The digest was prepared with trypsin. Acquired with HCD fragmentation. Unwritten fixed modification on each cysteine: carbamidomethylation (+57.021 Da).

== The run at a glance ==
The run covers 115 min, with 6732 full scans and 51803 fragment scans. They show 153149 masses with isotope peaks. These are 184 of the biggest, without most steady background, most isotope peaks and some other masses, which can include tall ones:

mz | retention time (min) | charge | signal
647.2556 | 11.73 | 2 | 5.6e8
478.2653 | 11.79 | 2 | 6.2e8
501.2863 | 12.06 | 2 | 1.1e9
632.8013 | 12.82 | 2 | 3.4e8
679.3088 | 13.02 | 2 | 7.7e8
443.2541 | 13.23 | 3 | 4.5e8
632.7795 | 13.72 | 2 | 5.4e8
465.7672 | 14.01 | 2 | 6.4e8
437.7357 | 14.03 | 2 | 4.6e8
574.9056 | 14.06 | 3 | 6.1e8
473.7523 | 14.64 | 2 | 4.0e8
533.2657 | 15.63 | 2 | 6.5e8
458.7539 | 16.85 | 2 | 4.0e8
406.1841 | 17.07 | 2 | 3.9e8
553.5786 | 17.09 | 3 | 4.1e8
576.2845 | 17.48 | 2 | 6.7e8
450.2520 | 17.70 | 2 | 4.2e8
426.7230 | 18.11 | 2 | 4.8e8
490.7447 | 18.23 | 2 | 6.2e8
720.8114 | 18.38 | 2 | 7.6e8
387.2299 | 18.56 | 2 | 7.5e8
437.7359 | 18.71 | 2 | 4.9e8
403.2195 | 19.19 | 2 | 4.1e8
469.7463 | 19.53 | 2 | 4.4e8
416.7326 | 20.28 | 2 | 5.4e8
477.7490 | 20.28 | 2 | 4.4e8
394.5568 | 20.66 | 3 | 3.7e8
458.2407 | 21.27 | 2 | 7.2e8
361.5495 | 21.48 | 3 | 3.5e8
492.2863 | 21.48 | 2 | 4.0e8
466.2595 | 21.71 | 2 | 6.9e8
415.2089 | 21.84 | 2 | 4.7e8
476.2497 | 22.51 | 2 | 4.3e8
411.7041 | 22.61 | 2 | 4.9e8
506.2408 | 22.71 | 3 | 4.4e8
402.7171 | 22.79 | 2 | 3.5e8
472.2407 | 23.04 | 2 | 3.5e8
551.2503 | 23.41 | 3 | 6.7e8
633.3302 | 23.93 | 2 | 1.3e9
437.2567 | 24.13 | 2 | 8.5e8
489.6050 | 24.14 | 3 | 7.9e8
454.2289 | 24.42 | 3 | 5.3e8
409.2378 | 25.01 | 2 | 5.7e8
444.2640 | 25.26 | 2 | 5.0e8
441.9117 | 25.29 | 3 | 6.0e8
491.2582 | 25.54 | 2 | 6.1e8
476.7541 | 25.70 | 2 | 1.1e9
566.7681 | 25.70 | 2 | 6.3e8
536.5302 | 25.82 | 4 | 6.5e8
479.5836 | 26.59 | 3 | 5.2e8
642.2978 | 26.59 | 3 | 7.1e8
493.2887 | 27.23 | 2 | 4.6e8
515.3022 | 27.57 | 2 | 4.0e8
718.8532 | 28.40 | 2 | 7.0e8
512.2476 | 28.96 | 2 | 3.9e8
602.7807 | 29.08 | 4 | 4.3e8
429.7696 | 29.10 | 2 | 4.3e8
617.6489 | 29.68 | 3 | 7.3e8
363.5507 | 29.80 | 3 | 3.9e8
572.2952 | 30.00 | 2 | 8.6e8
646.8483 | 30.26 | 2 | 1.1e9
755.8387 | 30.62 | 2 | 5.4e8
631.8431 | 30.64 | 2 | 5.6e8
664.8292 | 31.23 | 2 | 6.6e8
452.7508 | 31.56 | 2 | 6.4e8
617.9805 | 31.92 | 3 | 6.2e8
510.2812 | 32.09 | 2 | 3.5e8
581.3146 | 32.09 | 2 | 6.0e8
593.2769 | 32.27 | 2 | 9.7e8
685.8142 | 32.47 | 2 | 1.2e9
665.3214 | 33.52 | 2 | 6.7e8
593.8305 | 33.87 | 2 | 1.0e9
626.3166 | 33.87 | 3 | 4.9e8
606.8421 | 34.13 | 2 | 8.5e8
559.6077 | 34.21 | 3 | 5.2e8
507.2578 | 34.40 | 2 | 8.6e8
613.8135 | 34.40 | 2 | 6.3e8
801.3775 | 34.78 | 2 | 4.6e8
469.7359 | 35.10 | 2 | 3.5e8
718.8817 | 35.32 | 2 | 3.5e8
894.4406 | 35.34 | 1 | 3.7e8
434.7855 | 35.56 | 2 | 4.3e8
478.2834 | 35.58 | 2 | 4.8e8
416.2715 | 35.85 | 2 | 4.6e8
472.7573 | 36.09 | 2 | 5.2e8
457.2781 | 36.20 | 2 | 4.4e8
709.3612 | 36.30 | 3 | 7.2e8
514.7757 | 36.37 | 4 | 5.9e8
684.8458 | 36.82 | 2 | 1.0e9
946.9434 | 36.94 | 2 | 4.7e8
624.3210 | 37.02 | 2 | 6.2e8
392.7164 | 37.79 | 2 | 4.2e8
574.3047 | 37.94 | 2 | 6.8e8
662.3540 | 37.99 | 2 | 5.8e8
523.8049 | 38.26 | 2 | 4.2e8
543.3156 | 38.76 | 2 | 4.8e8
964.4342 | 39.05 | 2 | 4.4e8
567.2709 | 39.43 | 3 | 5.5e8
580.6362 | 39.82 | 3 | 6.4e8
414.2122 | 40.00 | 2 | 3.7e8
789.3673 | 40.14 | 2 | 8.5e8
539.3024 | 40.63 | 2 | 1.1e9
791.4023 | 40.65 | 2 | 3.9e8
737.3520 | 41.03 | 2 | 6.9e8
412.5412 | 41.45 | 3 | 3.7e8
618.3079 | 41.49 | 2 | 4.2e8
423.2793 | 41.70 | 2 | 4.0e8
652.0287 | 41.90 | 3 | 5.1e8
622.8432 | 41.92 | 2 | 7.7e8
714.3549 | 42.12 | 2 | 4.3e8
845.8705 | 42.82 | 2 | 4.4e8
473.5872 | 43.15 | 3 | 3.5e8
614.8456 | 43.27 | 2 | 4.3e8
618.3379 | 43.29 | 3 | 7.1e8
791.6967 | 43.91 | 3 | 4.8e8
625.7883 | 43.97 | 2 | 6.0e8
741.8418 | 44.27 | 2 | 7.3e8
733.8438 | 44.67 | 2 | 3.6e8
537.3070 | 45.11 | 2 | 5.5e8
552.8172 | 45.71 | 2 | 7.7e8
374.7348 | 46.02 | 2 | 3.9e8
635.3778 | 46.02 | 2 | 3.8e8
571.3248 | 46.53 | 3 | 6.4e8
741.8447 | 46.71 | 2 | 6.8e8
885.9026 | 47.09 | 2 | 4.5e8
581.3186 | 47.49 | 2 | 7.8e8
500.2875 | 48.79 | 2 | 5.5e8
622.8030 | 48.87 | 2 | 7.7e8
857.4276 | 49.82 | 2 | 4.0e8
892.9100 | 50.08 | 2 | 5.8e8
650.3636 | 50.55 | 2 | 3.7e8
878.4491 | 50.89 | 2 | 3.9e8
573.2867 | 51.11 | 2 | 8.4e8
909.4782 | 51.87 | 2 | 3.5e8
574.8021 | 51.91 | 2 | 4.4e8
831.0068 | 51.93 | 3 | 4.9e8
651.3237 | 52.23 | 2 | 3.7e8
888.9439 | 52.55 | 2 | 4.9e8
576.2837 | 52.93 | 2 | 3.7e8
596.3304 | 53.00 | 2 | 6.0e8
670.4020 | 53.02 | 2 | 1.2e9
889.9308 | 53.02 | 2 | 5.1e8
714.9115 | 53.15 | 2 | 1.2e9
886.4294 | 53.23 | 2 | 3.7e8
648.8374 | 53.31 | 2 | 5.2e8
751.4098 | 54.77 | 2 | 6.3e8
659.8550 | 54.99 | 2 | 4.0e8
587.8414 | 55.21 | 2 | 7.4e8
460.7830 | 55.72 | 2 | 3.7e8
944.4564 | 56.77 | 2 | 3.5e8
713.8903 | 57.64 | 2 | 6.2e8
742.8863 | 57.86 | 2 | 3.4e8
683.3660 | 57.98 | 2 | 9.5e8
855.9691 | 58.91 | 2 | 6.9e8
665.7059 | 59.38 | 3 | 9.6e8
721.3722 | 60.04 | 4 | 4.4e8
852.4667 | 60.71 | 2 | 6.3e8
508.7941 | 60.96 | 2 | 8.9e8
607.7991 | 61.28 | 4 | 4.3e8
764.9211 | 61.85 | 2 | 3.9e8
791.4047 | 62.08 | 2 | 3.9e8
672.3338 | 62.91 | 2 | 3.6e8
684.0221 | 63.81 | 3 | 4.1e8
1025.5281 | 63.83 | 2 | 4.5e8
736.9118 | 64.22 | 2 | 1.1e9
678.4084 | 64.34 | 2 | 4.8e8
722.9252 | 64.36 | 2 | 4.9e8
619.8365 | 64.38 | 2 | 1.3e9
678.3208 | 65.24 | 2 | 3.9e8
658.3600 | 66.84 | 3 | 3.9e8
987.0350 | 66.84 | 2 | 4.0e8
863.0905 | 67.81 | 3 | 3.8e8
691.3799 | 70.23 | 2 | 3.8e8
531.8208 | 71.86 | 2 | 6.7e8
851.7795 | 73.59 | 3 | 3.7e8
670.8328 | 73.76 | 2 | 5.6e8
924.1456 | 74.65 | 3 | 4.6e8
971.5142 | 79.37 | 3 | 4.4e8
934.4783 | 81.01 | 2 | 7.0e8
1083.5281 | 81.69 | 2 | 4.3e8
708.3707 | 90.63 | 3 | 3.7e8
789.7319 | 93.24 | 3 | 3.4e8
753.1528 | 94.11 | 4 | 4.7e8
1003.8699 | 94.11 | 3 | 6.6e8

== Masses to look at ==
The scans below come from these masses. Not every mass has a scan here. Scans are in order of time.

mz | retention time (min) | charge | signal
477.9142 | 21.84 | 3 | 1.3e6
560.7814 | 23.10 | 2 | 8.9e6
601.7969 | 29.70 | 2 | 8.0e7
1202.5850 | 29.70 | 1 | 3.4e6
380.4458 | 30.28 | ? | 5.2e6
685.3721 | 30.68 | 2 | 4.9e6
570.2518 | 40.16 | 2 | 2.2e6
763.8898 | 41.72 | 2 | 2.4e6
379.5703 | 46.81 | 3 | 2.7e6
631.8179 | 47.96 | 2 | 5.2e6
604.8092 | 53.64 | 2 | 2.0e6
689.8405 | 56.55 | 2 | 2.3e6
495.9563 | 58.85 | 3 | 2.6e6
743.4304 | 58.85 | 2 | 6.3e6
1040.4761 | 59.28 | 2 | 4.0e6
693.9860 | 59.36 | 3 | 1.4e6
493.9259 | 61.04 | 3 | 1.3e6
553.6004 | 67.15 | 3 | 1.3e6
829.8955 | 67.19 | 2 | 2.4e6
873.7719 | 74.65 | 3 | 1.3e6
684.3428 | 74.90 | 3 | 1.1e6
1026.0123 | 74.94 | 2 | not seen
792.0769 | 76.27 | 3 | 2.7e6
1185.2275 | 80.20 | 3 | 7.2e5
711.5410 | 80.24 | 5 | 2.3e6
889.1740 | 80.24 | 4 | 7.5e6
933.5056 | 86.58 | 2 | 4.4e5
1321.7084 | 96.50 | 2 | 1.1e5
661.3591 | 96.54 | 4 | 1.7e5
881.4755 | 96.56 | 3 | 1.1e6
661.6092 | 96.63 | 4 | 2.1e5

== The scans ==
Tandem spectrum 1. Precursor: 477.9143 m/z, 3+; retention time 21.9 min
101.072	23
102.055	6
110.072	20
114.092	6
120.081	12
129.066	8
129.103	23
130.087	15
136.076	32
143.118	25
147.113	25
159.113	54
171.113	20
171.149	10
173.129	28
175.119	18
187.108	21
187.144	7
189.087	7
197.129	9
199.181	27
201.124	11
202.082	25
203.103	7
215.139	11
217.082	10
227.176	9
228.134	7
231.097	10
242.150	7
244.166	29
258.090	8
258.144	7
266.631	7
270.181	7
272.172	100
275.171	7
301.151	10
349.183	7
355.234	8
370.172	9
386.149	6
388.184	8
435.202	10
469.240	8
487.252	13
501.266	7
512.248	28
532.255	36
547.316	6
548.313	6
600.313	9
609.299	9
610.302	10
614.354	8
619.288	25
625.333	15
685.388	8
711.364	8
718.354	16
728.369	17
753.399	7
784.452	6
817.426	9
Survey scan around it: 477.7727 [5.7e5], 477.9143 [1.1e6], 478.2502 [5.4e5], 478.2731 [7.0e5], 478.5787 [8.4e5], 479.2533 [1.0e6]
Fragment ions: 101.072: imm. Q, 129.103: y1-18, 130.087: y1-17, 147.113: y1, 159.113: a2, 187.108: b2, 258.144: y2-17, 266.631: y4^2, 275.171: y2, 301.151: internal-VSN, 370.172: b4-18, 386.149: internal-PCQ, 388.184: b4, 435.202: y3, 469.240: b5-18, 487.252: b5, 532.255: y4, 619.288: y5, 718.354: y6, 817.426: y7
Possible sequences:
1. SVSNVQVVSPCQK 99%

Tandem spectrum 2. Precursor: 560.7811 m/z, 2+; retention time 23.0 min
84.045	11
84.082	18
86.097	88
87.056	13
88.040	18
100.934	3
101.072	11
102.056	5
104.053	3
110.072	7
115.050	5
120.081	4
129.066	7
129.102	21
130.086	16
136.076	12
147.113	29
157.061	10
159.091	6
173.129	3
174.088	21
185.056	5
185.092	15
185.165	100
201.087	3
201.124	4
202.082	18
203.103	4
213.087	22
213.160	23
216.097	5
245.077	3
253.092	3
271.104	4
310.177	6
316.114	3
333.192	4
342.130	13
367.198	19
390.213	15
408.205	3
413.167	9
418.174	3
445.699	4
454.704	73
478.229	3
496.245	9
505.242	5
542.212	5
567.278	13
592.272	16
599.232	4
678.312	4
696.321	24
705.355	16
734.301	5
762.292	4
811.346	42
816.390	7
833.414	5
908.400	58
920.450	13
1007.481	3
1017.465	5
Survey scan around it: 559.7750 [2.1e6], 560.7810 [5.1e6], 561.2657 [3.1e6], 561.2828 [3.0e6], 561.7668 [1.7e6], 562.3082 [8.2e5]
Fragment ions: 84.045: imm. E-18, 84.082: imm. K-17, 86.097: imm. L/I, 88.040: imm. D, 102.056: imm. E, 129.102: y1-18, 130.086: y1-17, 136.076: imm. Y, 147.113: y1, 185.092: internal-PD-28, 185.165: a2, 201.087: internal-EA, 213.087: internal-PD, 213.160: b2, 245.077: internal-DE, 310.177: y2, 316.114: internal-DEA, 342.130: internal-PDE, 367.198: y3, 413.167: internal-PDEA, 445.699: y8-18^2, 454.704: y8^2, 478.229: y4-18, 496.245: y4, 542.212: internal-PDEAE, 567.278: y5, 599.232: internal-PDEAEG, 678.312: y6-18, 696.321: y6, 811.346: y7, 908.400: y8
Possible sequences:
1. LVPDEAEGYK 99%

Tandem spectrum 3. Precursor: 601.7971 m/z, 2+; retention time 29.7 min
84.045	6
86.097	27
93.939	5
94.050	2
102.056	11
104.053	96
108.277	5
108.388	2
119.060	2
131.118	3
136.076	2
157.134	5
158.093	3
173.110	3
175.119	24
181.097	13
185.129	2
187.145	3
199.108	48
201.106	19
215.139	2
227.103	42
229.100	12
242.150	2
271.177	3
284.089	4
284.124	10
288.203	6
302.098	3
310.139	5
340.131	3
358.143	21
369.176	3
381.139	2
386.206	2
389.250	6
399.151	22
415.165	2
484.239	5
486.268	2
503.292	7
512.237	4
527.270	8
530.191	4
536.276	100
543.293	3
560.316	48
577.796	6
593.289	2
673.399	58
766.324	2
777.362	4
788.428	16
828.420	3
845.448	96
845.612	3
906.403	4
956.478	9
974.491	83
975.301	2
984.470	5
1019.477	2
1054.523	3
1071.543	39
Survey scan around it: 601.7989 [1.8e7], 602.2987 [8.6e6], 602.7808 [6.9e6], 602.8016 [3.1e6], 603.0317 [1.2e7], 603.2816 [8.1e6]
Fragment ions: 84.045: imm. E-18, 86.097: imm. L/I, 102.056: imm. E, 104.053: imm. M, 158.093: y1-17, 175.119: y1, 187.145: internal-TI-28, 199.108: internal-PE-28, 201.106: a2, 215.139: internal-TI, 227.103: internal-PE, 229.100: b2, 271.177: y2-17, 284.089: internal-EGD-18, 284.124: internal-PEG, 288.203: y2, 302.098: internal-EGD, 340.131: b3-18, 358.143: b3, 386.206: y7-17^2, 389.250: y3, 399.151: internal-PEGD, 415.165: b4, 486.268: y4-17, 503.292: y4, 512.237: internal-PEGDL, 527.270: y10-18^2, 530.191: b5, 536.276: y10^2, 543.293: y5-17, 560.316: y5, 673.399: y6, 788.428: y7, 828.420: y8-17, 845.448: y8, 956.478: y9-18, 974.491: y9, 1054.523: y10-17, 1071.543: y10
Possible sequences:
1. MPEGDLGNTIR 99%

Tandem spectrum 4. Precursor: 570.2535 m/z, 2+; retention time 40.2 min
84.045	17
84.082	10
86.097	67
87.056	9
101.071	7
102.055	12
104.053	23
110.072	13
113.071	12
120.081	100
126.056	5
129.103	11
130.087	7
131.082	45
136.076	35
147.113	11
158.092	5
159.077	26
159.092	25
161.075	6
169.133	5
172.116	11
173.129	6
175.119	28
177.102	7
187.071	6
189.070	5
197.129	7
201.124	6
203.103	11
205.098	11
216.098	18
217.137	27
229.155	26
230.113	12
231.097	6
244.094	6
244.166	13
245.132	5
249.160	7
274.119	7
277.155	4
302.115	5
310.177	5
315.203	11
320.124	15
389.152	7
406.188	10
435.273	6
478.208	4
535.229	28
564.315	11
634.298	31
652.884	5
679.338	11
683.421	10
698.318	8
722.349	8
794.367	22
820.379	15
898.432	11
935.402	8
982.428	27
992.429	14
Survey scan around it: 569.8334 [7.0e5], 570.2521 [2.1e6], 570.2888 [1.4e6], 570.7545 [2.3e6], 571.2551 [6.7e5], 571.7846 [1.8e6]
Fragment ions: 84.045: imm. E-18, 102.055: imm. E, 120.081: imm. F, 158.092: y1-17, 159.092: imm. W, 175.119: y1, 177.102: a2, 205.098: b2, 302.115: b3-18, 320.124: b3, 389.152: internal-VEC, 406.188: y3, 535.229: y4, 634.298: y5, 820.379: y6, 935.402: y7, 992.429: y8
Possible sequences:
1. FGDWVECAR 99%

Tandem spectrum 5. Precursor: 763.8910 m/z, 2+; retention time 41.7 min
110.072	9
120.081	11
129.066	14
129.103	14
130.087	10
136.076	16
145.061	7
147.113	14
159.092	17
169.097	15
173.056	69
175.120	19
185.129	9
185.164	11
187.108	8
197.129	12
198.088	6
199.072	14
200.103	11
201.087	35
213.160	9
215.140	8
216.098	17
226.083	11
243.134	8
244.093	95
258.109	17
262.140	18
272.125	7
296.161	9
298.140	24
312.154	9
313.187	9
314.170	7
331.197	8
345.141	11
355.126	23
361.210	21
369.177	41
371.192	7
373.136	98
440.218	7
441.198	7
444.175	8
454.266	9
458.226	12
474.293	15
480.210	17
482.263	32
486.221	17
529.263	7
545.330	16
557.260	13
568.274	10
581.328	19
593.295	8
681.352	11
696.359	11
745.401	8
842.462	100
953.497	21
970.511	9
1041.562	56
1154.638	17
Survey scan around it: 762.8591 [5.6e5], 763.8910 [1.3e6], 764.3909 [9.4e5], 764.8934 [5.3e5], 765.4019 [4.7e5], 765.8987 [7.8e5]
Fragment ions: 129.066: internal-GA, 129.103: y1-18, 130.087: y1-17, 145.061: a2, 147.113: y1, 169.097: internal-PA, 173.056: b2, 185.129: internal-IA, 185.164: internal-IV-28, 200.103: internal-AQ, 201.087: internal-AE, 213.160: internal-IV, 215.140: internal-EI-28, 216.098: a3, 226.083: b3-18, 243.134: internal-EI, 244.093: b3, 258.109: internal-GAE, 262.140: y2, 272.125: internal-AEA, 296.161: internal-AEI-18, 298.140: internal-PAE, 313.187: internal-IAQ, 314.170: internal-AEI, 345.141: a4, 355.126: b4-18, 361.210: y3, 369.177: internal-PAEA, 371.192: internal-GAEI, 373.136: b4, 458.226: a5, 474.293: y4, 482.263: internal-PAEAI, 486.221: b5, 529.263: a6, 545.330: y5, 557.260: b6, 581.328: internal-PAEAIV, 842.462: y8, 953.497: y9-17, 1041.562: y10, 1154.638: y11
Possible sequences:
1. DGAEIAQPAEAIVDK 99%

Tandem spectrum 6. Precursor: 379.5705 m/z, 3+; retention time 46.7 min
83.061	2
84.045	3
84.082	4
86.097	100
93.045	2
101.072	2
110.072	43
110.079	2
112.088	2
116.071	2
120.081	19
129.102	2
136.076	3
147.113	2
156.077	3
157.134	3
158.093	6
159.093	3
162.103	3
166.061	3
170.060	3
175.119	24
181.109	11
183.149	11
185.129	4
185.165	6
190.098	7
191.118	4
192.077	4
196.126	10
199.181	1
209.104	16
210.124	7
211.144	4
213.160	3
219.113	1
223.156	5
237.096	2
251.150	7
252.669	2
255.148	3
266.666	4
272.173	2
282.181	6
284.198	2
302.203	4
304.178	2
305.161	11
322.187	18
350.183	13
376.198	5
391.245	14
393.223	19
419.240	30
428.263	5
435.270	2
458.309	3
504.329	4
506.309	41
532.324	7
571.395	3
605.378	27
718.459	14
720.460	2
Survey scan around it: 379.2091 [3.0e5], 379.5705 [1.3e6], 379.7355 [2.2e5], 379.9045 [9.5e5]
Fragment ions: 86.097: imm. L/I, 110.072: imm. H, 112.088: imm. R-17, 120.081: imm. F, 157.134: internal-IA-28, 158.093: y1-17, 175.119: y1, 181.109: internal-AH-28, 183.149: a2, 185.129: internal-IA, 185.165: internal-LV-28, 191.118: internal-AF-28, 209.104: internal-AH, 210.124: b4^2, 211.144: b2, 213.160: internal-LV, 219.113: internal-AF, 223.156: internal-HL-28, 251.150: internal-HL, 266.666: b5^2, 282.181: b3, 284.198: internal-VLA, 304.178: y2-18, 305.161: y2-17, 322.187: y2, 376.198: y3-17, 391.245: a4, 393.223: y3, 419.240: b4, 428.263: y7^2, 435.270: internal-IAHL, 504.329: a5, 506.309: y4, 532.324: b5, 605.378: y5, 718.459: y6
Possible sequences:
1. PIAHLVLAFR 99%

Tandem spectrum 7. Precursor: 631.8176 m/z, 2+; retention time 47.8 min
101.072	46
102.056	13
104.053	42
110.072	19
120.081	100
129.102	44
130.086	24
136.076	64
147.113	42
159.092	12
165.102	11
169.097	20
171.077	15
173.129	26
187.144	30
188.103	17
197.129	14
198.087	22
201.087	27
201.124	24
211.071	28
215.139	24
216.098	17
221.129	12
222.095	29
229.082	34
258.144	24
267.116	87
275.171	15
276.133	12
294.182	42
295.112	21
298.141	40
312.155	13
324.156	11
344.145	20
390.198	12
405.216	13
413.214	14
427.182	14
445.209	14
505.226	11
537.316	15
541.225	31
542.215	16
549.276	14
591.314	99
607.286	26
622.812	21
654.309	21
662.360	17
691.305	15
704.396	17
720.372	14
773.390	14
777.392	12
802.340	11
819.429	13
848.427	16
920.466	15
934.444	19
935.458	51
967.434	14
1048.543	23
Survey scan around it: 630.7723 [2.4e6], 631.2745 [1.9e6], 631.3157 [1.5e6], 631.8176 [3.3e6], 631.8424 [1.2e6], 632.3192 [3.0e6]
Fragment ions: 101.072: a1, 102.056: imm. E, 120.081: imm. F, 129.102: y1-18, 130.086: y1-17, 147.113: y1, 188.103: a2, 198.087: b2-18, 216.098: b2, 294.182: y2, 298.141: internal-PAE, 312.155: b3-17, 344.145: internal-LDD, 405.216: y3-18, 427.182: b4-17, 445.209: internal-PAEF, 541.225: b5-18, 542.215: b5-17, 591.314: y5, 622.812: precursor-18^2, 654.309: b6-18, 704.396: y6, 819.429: y7, 934.444: y8
Possible sequences:
1. QSLDDIPAEFK 99%

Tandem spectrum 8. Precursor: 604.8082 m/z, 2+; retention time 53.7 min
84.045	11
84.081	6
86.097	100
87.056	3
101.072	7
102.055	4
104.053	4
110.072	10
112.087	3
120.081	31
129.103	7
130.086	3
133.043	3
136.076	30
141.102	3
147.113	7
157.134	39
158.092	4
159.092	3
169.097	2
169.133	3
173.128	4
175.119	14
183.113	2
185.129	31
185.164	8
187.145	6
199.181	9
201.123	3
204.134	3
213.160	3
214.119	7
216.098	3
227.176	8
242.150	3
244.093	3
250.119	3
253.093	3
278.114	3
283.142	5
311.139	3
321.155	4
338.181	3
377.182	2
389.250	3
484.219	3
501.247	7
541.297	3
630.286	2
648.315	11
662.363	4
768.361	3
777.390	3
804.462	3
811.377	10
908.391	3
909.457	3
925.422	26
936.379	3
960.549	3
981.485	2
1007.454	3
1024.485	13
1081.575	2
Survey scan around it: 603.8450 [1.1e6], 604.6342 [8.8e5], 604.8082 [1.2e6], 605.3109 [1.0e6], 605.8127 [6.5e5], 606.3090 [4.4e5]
Fragment ions: 86.097: imm. L/I, 87.056: imm. N, 112.087: imm. R-17, 120.081: imm. F, 136.076: imm. Y, 157.134: a2, 158.092: y1-17, 175.119: y1, 185.129: b2, 185.164: internal-LV-28, 213.160: internal-LV, 214.119: internal-VN, 250.119: internal-NY-28, 278.114: internal-NY, 283.142: internal-YF-28, 311.139: internal-YF, 321.155: y2-17, 338.181: y2, 377.182: internal-VNY, 484.219: y3-17, 501.247: y3, 648.315: y4, 811.377: y5, 908.391: y6-17, 925.422: y6, 1007.454: y7-17, 1024.485: y7
Possible sequences:
1. ALVNYFYYR 99%

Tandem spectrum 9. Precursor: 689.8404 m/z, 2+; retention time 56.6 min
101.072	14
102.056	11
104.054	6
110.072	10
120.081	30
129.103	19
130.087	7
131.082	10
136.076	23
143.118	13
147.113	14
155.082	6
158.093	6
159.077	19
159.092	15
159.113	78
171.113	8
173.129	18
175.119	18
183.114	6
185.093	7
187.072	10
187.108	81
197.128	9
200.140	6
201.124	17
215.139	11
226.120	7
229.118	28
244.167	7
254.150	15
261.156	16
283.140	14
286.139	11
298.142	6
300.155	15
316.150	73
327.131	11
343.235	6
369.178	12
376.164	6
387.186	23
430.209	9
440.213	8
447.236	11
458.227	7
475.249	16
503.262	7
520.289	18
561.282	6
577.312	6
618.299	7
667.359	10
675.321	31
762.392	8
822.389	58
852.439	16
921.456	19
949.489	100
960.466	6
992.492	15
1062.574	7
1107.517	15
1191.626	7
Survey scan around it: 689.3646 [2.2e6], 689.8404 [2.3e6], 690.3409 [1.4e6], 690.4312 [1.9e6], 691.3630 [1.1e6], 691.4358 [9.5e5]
Fragment ions: 120.081: imm. F, 129.103: y1-18, 130.087: y1-17, 131.082: a2, 147.113: y1, 159.077: b2, 159.092: imm. W, 244.167: a3, 254.150: b3-18, 261.156: y2, 286.139: internal-DAV, 298.142: internal-SLD-18, 300.155: internal-LDA, 316.150: internal-SLD, 369.178: b4-18, 376.164: internal-FGGN, 387.186: b4, 430.209: y3-17, 440.213: b5-18, 447.236: y3, 458.227: b5, 561.282: y4, 618.299: y5, 675.321: y6, 822.389: y7, 921.456: y8, 992.492: y9, 1107.517: y10
Possible sequences:
1. ASLDAVFGGNWNK 99%

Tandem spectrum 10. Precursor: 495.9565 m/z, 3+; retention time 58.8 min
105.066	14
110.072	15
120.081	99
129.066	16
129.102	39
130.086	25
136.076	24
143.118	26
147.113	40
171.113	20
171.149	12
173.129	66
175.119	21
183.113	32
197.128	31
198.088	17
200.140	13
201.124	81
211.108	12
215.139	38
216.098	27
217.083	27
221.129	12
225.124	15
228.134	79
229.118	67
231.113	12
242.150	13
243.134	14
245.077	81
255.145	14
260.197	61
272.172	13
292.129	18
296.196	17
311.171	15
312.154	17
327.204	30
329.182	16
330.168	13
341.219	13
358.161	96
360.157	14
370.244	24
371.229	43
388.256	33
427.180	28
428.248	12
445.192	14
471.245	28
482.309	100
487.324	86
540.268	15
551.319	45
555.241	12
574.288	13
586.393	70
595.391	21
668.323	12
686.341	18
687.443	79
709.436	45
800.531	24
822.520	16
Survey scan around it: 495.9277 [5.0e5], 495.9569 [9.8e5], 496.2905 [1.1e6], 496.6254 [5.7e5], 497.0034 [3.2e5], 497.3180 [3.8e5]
Fragment ions: 129.102: y1-18, 130.086: y1-17, 147.113: y1, 201.124: a2, 211.108: b2-18, 229.118: b2, 260.197: y2, 311.171: internal-LSQ-18, 327.204: internal-VVQ, 329.182: internal-LSQ, 330.168: a3, 341.219: internal-VQL, 358.161: b3, 370.244: y3-18, 371.229: y3-17, 388.256: y3, 428.248: internal-TVVQ, 445.192: internal-DELS, 471.245: b4, 487.324: y4, 540.268: b5-18, 586.393: y5, 668.323: b6-18, 686.341: b6, 687.443: y6, 800.531: y7
Possible sequences:
1. IDELSQLTVVQLK 99%

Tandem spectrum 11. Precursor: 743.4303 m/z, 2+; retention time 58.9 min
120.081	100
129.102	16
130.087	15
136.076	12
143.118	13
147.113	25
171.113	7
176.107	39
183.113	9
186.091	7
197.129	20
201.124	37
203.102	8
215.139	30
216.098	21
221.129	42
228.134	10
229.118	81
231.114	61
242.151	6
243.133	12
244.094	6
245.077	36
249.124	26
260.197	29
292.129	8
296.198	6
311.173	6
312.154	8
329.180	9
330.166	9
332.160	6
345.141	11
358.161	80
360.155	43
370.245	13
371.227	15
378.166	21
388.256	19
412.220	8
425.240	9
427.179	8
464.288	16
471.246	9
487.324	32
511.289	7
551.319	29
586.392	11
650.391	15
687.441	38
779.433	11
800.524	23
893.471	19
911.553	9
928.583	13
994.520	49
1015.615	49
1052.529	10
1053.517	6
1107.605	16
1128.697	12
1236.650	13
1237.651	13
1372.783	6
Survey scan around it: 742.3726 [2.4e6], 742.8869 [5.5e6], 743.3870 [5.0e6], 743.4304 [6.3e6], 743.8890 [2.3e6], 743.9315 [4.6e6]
Same neutral mass as scan 10, in a different charge state and at about the same time. Shared peaks include that scan's b4, y1, y2, y3, y4, y5, y6 and y7.
Fragment ions: 129.102: y1-18, 130.087: y1-17, 147.113: y1, 201.124: a2, 229.118: b2, 260.197: y2, 311.173: internal-LSQ-18, 329.180: internal-LSQ, 330.166: a3, 358.161: b3, 370.245: y3-18, 371.227: y3-17, 388.256: y3, 471.246: b4, 487.324: y4, 586.392: y5, 687.441: y6, 800.524: y7, 911.553: y8-17, 928.583: y8, 1015.615: y9, 1128.697: y10
Possible sequences:
1. IDELSQLTVVQLK 99%
Apparently also in the isolation window: FTEITNEVSGFIK, 2+, precursor 742.89. Ions: 249.124: b2, 378.166: b3, 464.288: y4, 551.319: y5, 650.391: y6, 779.433: y7, 893.471: y8, 994.520: y9, 1107.605: y10, 1236.650: y11

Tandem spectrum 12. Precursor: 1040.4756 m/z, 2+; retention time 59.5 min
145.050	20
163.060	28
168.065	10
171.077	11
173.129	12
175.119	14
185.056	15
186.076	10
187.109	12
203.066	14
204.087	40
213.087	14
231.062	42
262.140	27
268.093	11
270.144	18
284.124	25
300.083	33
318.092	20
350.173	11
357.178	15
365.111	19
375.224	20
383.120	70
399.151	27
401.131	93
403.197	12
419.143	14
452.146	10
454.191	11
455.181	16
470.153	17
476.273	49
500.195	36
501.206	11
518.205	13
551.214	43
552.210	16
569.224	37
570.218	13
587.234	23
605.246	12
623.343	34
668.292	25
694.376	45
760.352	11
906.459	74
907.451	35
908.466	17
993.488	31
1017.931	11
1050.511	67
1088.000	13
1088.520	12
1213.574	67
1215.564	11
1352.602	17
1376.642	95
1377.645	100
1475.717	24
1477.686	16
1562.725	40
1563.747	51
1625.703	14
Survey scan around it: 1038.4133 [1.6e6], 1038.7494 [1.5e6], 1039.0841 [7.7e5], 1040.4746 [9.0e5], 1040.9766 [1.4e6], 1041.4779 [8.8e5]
Fragment ions: 187.109: internal-VS, 203.066: a2, 213.087: internal-PD, 231.062: b2, 262.140: y2, 284.124: internal-PDA, 300.083: b3-18, 318.092: b3, 350.173: internal-SVY, 375.224: y3, 401.131: b4-18, 419.143: b4, 476.273: y4, 500.195: b5-18, 518.205: b5, 587.234: b6-18, 605.246: b6, 623.343: y5, 694.376: y6, 906.459: y8, 993.488: y9, 1050.511: y10, 1213.574: y11, 1376.642: y12, 1377.645: y12+i, 1475.717: y13, 1562.725: y14
Possible sequences:
1. DDSTVSVYYGSPDAFTLDK 99%

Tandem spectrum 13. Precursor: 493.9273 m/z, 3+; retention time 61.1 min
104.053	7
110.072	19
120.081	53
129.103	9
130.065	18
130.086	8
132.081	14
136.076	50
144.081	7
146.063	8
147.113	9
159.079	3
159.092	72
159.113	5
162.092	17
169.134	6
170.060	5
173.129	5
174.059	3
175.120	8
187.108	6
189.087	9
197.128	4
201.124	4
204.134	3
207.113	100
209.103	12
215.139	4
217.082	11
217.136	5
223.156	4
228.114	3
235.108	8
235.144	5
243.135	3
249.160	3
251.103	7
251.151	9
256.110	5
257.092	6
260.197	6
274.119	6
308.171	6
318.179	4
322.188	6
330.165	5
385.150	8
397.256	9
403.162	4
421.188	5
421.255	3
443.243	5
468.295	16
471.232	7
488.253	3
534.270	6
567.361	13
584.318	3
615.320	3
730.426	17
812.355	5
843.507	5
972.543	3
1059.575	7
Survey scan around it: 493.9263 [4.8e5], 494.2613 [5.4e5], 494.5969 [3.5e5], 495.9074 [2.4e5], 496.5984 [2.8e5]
Fragment ions: 110.072: imm. H, 120.081: imm. F, 129.103: y1-18, 130.086: y1-17, 136.076: imm. Y, 147.113: y1, 159.092: imm. W, 189.087: internal-SE-28, 207.113: a2, 209.103: internal-AH, 215.139: internal-EI-28, 217.082: internal-SE, 223.156: internal-HL-28, 235.108: b2, 243.135: internal-EI, 251.151: internal-HL, 256.110: internal-WS-18, 260.197: y2, 274.119: internal-WS, 308.171: internal-VAH, 322.188: internal-AHL, 330.165: internal-SEI, 385.150: internal-WSE-18, 397.256: y3, 403.162: internal-WSE, 421.188: b3, 421.255: internal-VAHL, 468.295: y4, 471.232: internal-YVAH, 488.253: precursor-17^3, 567.361: y5, 730.426: y6, 843.507: y7, 972.543: y8, 1059.575: y9
Possible sequences:
1. SFWSEIYVAHLK 99%

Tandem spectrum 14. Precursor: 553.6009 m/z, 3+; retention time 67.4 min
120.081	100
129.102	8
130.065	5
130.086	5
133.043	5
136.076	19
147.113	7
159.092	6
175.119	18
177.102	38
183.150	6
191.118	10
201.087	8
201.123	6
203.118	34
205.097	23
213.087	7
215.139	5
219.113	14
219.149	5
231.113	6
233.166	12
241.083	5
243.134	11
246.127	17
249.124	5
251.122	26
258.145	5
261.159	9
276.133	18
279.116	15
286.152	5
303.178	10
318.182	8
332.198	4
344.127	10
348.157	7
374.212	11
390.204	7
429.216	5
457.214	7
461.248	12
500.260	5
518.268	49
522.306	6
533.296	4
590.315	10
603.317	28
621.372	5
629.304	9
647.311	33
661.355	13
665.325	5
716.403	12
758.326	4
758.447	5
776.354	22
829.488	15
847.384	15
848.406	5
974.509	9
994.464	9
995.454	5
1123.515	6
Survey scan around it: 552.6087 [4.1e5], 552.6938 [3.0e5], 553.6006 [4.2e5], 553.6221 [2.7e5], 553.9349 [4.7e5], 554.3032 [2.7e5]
Fragment ions: 120.081: imm. F, 175.119: y1, 177.102: a2, 191.118: internal-FA-28, 201.087: internal-AE, 205.097: b2, 215.139: internal-IE-28, 219.113: internal-FA, 233.166: internal-FI-28, 243.134: internal-IE, 251.122: y5-17^2, 261.159: internal-FI, 276.133: b3, 286.152: y2-17, 303.178: y2, 332.198: internal-AFI, 348.157: internal-EFA, 374.212: y3, 390.204: internal-FIE, 461.248: y4, 500.260: y5-18, 518.268: y5, 629.304: y6-18, 647.311: y6, 665.325: b6, 776.354: y7, 847.384: y8, 994.464: y9, 1123.515: y10
Possible sequences:
1. GFAFIEFAEEGSAQR 99%
Apparently also in the isolation window: FMILPDMLK, 2+, precursor 554.30. Ions: 147.113: y1, 279.116: b2, 603.317: y5, 716.403: y6, 829.488: y7, 848.406: b7

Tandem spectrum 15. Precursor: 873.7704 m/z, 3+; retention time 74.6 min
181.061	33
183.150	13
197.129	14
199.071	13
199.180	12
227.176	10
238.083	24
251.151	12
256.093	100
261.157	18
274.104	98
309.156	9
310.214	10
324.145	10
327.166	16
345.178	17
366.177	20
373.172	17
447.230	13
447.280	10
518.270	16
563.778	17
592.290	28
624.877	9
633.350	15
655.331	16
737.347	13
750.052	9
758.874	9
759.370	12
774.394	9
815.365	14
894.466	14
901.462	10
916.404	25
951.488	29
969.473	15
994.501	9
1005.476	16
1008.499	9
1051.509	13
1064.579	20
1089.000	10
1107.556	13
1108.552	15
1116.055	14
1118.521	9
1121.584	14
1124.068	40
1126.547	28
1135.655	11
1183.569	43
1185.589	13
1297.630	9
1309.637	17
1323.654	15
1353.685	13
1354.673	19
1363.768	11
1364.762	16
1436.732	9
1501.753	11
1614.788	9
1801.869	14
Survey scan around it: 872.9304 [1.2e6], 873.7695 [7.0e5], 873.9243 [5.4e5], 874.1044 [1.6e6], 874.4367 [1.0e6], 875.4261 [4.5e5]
Fragment ions: 197.129: internal-VP, 199.071: b2-18, 251.151: internal-LH, 256.093: b3-18, 261.157: y2, 274.104: b3, 310.214: internal-PVL, 324.145: internal-HW, 345.178: a4, 373.172: b4, 447.230: y3, 518.270: y4, 563.778: y9^2, 592.290: y10^2, 633.350: internal-PVLHW, 655.331: y5, 815.365: y6, 894.466: b17-17^2, 916.404: y7, 969.473: y16^2, 1051.509: b19^2, 1108.552: y9-18, 1124.068: y19^2, 1126.547: y9, 1183.569: y10, 1323.654: b12, 1353.685: y12, 1436.732: b13, 1614.788: y14
Possible sequences:
1. (ac)-SSGVPVLHWNFGIGPITCHAWNK 99%

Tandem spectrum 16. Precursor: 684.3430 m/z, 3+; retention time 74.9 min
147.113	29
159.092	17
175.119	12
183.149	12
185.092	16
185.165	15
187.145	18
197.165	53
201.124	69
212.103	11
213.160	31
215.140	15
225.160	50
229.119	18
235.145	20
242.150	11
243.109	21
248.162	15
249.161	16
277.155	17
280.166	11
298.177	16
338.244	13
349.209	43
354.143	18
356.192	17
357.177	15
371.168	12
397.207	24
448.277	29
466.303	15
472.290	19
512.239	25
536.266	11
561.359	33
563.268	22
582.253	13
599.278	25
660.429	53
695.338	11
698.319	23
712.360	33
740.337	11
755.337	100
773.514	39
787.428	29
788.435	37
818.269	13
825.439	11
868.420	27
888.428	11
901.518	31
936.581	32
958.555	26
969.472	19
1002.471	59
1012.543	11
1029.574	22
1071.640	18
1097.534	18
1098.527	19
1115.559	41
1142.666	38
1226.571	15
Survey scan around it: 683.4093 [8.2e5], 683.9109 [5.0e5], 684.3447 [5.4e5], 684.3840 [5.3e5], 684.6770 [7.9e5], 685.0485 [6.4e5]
Fragment ions: 147.113: y1, 159.092: imm. W, 201.124: a2, 229.119: b2, 356.192: internal-IQN, 357.177: b3, 371.168: internal-QNQ, 397.207: y3, 512.239: y4, 582.253: b5-17, 599.278: b5, 695.338: b6-17, 698.319: y5, 712.360: b6, 755.337: y6, 825.439: b7, 868.420: y7, 969.472: y8, 1097.534: y10, 1098.527: y10+i, 1226.571: y11
Possible sequences:
1. DIQNQLIEGATLGWDSYK 99%
Apparently also in the isolation window: YVYHPLDNIYLVLVTTK, 3+, precursor 684.38. Ions: 248.162: y2, 349.209: y3, 448.277: y4, 561.359: y5, 660.429: y6, 773.514: y7, 888.428: b7, 936.581: y8, 1002.471: b8, 1115.559: b9

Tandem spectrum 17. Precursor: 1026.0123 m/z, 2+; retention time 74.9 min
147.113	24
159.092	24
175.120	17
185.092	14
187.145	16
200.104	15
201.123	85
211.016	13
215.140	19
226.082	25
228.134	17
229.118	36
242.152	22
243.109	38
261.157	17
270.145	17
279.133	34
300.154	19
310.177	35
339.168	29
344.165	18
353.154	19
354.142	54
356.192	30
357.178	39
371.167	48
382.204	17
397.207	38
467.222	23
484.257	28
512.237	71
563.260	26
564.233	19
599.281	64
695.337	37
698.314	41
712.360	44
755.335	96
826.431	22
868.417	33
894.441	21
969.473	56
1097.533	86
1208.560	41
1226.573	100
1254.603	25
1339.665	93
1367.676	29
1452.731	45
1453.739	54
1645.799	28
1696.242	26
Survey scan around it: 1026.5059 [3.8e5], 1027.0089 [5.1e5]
Same neutral mass as scan 16, in a different charge state and at about the same time. Recurring here: scan 16's y3, y4, y5, y6, y7, y8, y10 and y11.
Fragment ions: 147.113: y1, 159.092: imm. W, 187.145: internal-TL-28, 201.123: a2, 215.140: internal-TL, 229.118: b2, 242.152: internal-IQ, 243.109: internal-QN, 300.154: internal-IEG, 310.177: y2, 339.168: b3-18, 356.192: internal-IQN, 357.178: b3, 371.167: internal-QNQ, 397.207: y3, 512.237: y4, 599.281: b5, 695.337: b6-17, 698.314: y5, 712.360: b6, 755.335: y6, 868.417: y7, 969.473: y8, 1097.533: y10, 1208.560: y11-18, 1226.573: y11, 1339.665: y12, 1452.731: y13, 1453.739: y13+i
Possible sequences:
1. DIQNQLIEGATLGWDSYK 99%

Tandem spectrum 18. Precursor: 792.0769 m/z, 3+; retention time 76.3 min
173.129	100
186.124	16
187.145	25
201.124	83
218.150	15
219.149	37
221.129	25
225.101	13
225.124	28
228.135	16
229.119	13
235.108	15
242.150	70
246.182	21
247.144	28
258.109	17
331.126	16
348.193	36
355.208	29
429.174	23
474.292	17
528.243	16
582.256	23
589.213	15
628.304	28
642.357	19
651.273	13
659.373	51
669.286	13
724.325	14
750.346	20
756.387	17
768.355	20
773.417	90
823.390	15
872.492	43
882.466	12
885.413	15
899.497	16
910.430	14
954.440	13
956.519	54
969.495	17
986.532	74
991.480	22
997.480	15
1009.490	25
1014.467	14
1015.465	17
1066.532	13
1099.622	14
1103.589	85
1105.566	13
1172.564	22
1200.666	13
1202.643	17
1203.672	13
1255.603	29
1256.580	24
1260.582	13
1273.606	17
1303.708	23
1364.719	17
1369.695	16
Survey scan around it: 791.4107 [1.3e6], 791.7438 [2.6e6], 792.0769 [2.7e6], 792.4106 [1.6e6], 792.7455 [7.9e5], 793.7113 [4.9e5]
Fragment ions: 173.129: a2, 201.124: b2, 218.150: y2, 331.126: internal-SQD, 348.193: b3, 355.208: y3, 642.357: y6, 882.466: y9-17, 899.497: y9, 956.519: y10, 1103.589: y11, 1172.564: b10, 1303.708: y13
Possible sequences:
1. TVFVFSQDFTVFGGSLSSIHAK 90%
Apparently also in the isolation window: LQESEVHSVYTLNVNGQEVVK, 3+, precursor 791.41. Ions: 242.150: b2, 246.182: y2, 474.292: y4, 659.373: y6, 773.417: y7, 872.492: y8, 910.430: b8, 986.532: y9, 1200.666: y11, 1273.606: b11

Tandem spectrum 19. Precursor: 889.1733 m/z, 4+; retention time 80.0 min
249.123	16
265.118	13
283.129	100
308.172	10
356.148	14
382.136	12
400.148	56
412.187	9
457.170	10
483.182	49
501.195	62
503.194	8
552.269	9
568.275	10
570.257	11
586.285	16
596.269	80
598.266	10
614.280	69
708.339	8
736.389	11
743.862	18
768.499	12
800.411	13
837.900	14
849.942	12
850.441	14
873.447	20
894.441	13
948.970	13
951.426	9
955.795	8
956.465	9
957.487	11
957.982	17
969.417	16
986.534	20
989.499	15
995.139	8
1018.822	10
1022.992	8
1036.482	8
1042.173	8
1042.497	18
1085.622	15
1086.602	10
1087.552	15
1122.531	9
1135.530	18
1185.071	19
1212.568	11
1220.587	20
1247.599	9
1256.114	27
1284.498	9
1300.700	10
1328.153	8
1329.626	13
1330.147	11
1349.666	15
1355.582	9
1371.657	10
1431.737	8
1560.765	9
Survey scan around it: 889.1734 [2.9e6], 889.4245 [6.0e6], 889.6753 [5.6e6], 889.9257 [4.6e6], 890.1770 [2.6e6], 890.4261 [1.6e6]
Fragment ions: 249.123: internal-FT, 265.118: y2-18, 283.129: y2, 308.172: internal-HVA, 356.148: internal-PEE, 382.136: b3-18, 400.148: b3, 412.187: y3-18, 483.182: b4-18, 501.195: b4, 503.194: internal-QMEN, 552.269: internal-PEEPV, 586.285: a5, 596.269: b5-18, 614.280: b5, 743.862: b13^2, 800.411: b14^2, 849.942: b15^2, 850.441: b15^2+i, 948.970: b17-17^2, 957.487: b17^2, 957.982: b17^2+i, 969.417: b8, 1042.173: b28^3, 1349.666: b12
Possible sequences:
1. MMHTIPEEPVLAHIVSQMENESNQHVAAFTY 90%

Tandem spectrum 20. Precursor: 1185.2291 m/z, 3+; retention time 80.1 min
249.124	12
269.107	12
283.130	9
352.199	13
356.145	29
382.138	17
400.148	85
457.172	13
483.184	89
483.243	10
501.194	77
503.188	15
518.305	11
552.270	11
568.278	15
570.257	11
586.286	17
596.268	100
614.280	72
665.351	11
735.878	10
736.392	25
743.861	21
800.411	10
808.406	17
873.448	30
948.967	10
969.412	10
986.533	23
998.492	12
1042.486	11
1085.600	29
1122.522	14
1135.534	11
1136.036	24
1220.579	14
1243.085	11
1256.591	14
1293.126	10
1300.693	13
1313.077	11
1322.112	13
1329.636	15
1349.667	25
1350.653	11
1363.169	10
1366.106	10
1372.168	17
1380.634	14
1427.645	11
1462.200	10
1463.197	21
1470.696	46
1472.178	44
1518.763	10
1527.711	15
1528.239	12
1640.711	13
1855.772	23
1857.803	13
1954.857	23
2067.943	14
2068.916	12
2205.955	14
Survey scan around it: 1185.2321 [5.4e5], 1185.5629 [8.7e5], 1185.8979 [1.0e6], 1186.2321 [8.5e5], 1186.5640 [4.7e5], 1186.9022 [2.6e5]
The same neutral mass as scan 19, in a different charge state and at about the same time. The peaks in common include that scan's b3, b4, b5, b8, b12, b13^2, b14^2 and y2.
Fragment ions: 249.124: internal-FT, 269.107: internal-MH, 283.130: y2, 352.199: internal-HTI, 356.145: internal-PEE, 382.138: b3-18, 400.148: b3, 483.184: b4-18, 501.194: b4, 503.188: internal-QMEN, 518.305: internal-PVLAH, 552.270: internal-PEEPV, 586.286: a5, 596.268: b5-18, 614.280: b5, 665.351: internal-PEEPVL, 743.861: b13^2, 800.411: b14^2, 808.406: y7, 948.967: b17-17^2, 969.412: b8, 1135.534: b20-18^2, 1136.036: b20-17^2, 1293.126: y23^2, 1349.667: b12, 1380.634: y12, 1462.200: y26-17^2, 1470.696: y26^2, 1640.711: y14, 1855.772: y16, 1954.857: y17, 2067.943: y18
Possible sequences:
1. MMHTIPEEPVLAHIVSQMENESNQHVAAFTY 90%

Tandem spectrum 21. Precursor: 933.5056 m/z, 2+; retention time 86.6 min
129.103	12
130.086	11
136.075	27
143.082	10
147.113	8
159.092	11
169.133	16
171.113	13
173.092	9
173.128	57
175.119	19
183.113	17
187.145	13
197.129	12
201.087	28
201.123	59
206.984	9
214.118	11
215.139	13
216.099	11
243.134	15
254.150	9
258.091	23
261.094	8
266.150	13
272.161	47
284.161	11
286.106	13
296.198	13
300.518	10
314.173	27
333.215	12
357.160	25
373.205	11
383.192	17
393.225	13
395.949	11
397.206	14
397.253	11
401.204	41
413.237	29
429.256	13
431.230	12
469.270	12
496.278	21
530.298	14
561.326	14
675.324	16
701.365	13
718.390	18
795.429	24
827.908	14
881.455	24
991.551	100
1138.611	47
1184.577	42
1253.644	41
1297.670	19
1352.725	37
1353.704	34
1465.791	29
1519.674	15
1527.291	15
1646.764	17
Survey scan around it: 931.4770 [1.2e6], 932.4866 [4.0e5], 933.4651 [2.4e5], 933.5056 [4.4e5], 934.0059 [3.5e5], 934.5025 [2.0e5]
Fragment ions: 129.103: y1-18, 130.086: y1-17, 147.113: y1, 169.133: internal-PV-28, 171.113: internal-VA, 173.092: internal-AE-28, 173.128: a2, 183.113: b2-18, 197.129: internal-PV, 201.087: internal-AE, 201.123: b2, 215.139: internal-EL-28, 243.134: internal-EL, 254.150: b3-18, 266.150: internal-PVS-18, 272.161: b3, 284.161: internal-PVS, 314.173: internal-AEL, 333.215: y3, 383.192: b4-18, 401.204: b4, 431.230: internal-FPVS, 496.278: y9^2, 530.298: internal-PVSFV, 561.326: y5, 795.429: y7, 991.551: y9, 1138.611: y10, 1253.644: y11, 1352.725: y12, 1465.791: y13
Possible sequences:
1. TVAELVDFPVSFVESVK 99%

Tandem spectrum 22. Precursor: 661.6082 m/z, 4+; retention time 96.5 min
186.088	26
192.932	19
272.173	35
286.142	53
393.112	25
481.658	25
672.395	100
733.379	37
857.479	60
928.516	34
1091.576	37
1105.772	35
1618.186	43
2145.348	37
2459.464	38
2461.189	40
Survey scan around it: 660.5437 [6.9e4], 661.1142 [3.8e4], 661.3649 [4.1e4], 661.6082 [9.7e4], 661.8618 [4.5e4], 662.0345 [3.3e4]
Fragment ions: 186.088: internal-AN, 286.142: b3, 672.395: y6, 857.479: y8, 928.516: y9, 1091.576: y10
Possible sequences:
1. DGIIDLLAGTAGGIANVYAGQPLDTVK as its M+1 isotope 60%
2. anything else 40%

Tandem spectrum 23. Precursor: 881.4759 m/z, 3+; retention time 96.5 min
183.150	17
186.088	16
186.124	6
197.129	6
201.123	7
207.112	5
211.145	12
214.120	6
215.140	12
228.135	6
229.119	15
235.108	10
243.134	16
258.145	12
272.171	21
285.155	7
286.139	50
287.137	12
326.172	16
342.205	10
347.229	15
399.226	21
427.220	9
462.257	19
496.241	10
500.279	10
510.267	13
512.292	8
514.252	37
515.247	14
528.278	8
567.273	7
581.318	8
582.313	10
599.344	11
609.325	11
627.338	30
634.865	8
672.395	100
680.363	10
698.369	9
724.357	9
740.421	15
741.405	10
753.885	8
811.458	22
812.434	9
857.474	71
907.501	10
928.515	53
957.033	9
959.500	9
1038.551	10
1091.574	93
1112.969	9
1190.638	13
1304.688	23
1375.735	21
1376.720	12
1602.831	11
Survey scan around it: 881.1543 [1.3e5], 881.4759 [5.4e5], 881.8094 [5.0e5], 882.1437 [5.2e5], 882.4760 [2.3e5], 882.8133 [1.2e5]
Fragment ions: 183.150: internal-PL-28, 186.088: internal-AN, 186.124: internal-NV-28, 201.123: internal-TV, 207.112: internal-YA-28, 211.145: internal-PL, 214.120: internal-NV, 228.135: internal-GGI, 229.119: internal-ID, 235.108: internal-YA, 258.145: a3, 285.155: internal-ANV, 286.139: b3, 287.137: internal-GTAG, 326.172: internal-PLD, 342.205: internal-IID, 347.229: y3, 399.226: b4, 427.220: internal-PLDT, 462.257: y4, 496.241: b5-18, 514.252: b5, 599.344: a6, 609.325: b6-18, 627.338: b6, 672.395: y6, 740.421: b7, 811.458: b8, 857.474: y8, 928.515: y9, 1091.574: y10, 1190.638: y11, 1304.688: y12, 1375.735: y13
Possible sequences:
1. DGIIDLLAGTAGGIANVYAGQPLDTVK 99%

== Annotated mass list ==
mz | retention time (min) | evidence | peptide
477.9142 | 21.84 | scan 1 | SVSNVQVVSPCQK
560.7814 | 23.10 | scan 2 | LVPDEAEGYK
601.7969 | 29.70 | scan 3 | MPEGDLGNTIR
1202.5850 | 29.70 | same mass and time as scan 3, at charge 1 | MPEGDLGNTIR
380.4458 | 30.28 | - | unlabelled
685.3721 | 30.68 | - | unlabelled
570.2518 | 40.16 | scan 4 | FGDWVECAR
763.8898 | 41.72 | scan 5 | DGAEIAQPAEAIVDK
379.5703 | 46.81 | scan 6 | PIAHLVLAFR
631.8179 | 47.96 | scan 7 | QSLDDIPAEFK
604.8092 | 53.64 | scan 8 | ALVNYFYYR
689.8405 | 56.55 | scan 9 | ASLDAVFGGNWNK
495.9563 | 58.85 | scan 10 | IDELSQLTVVQLK
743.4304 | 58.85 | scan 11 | IDELSQLTVVQLK
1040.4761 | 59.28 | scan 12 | DDSTVSVYYGSPDAFTLDK
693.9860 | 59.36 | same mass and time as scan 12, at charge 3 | DDSTVSVYYGSPDAFTLDK
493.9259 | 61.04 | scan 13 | SFWSEIYVAHLK
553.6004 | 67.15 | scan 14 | GFAFIEFAEEGSAQR
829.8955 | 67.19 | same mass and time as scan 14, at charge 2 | GFAFIEFAEEGSAQR
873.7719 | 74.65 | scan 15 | (ac)-SSGVPVLHWNFGIGPITCHAWNK
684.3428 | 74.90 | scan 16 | DIQNQLIEGATLGWDSYK
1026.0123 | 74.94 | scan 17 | DIQNQLIEGATLGWDSYK
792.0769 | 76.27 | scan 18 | TVFVFSQDFTVFGGSLSSIHAK
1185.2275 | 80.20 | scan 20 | MMHTIPEEPVLAHIVSQMENESNQHVAAFTY
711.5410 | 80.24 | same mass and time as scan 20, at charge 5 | MMHTIPEEPVLAHIVSQMENESNQHVAAFTY
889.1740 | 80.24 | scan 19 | MMHTIPEEPVLAHIVSQMENESNQHVAAFTY
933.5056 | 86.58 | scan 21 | TVAELVDFPVSFVESVK
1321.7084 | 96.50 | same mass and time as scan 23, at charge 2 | DGIIDLLAGTAGGIANVYAGQPLDTVK
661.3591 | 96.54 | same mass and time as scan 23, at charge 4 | DGIIDLLAGTAGGIANVYAGQPLDTVK
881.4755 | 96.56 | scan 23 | DGIIDLLAGTAGGIANVYAGQPLDTVK
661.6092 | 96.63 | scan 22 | DGIIDLLAGTAGGIANVYAGQPLDTVK as its M+1 isotope (uncertain)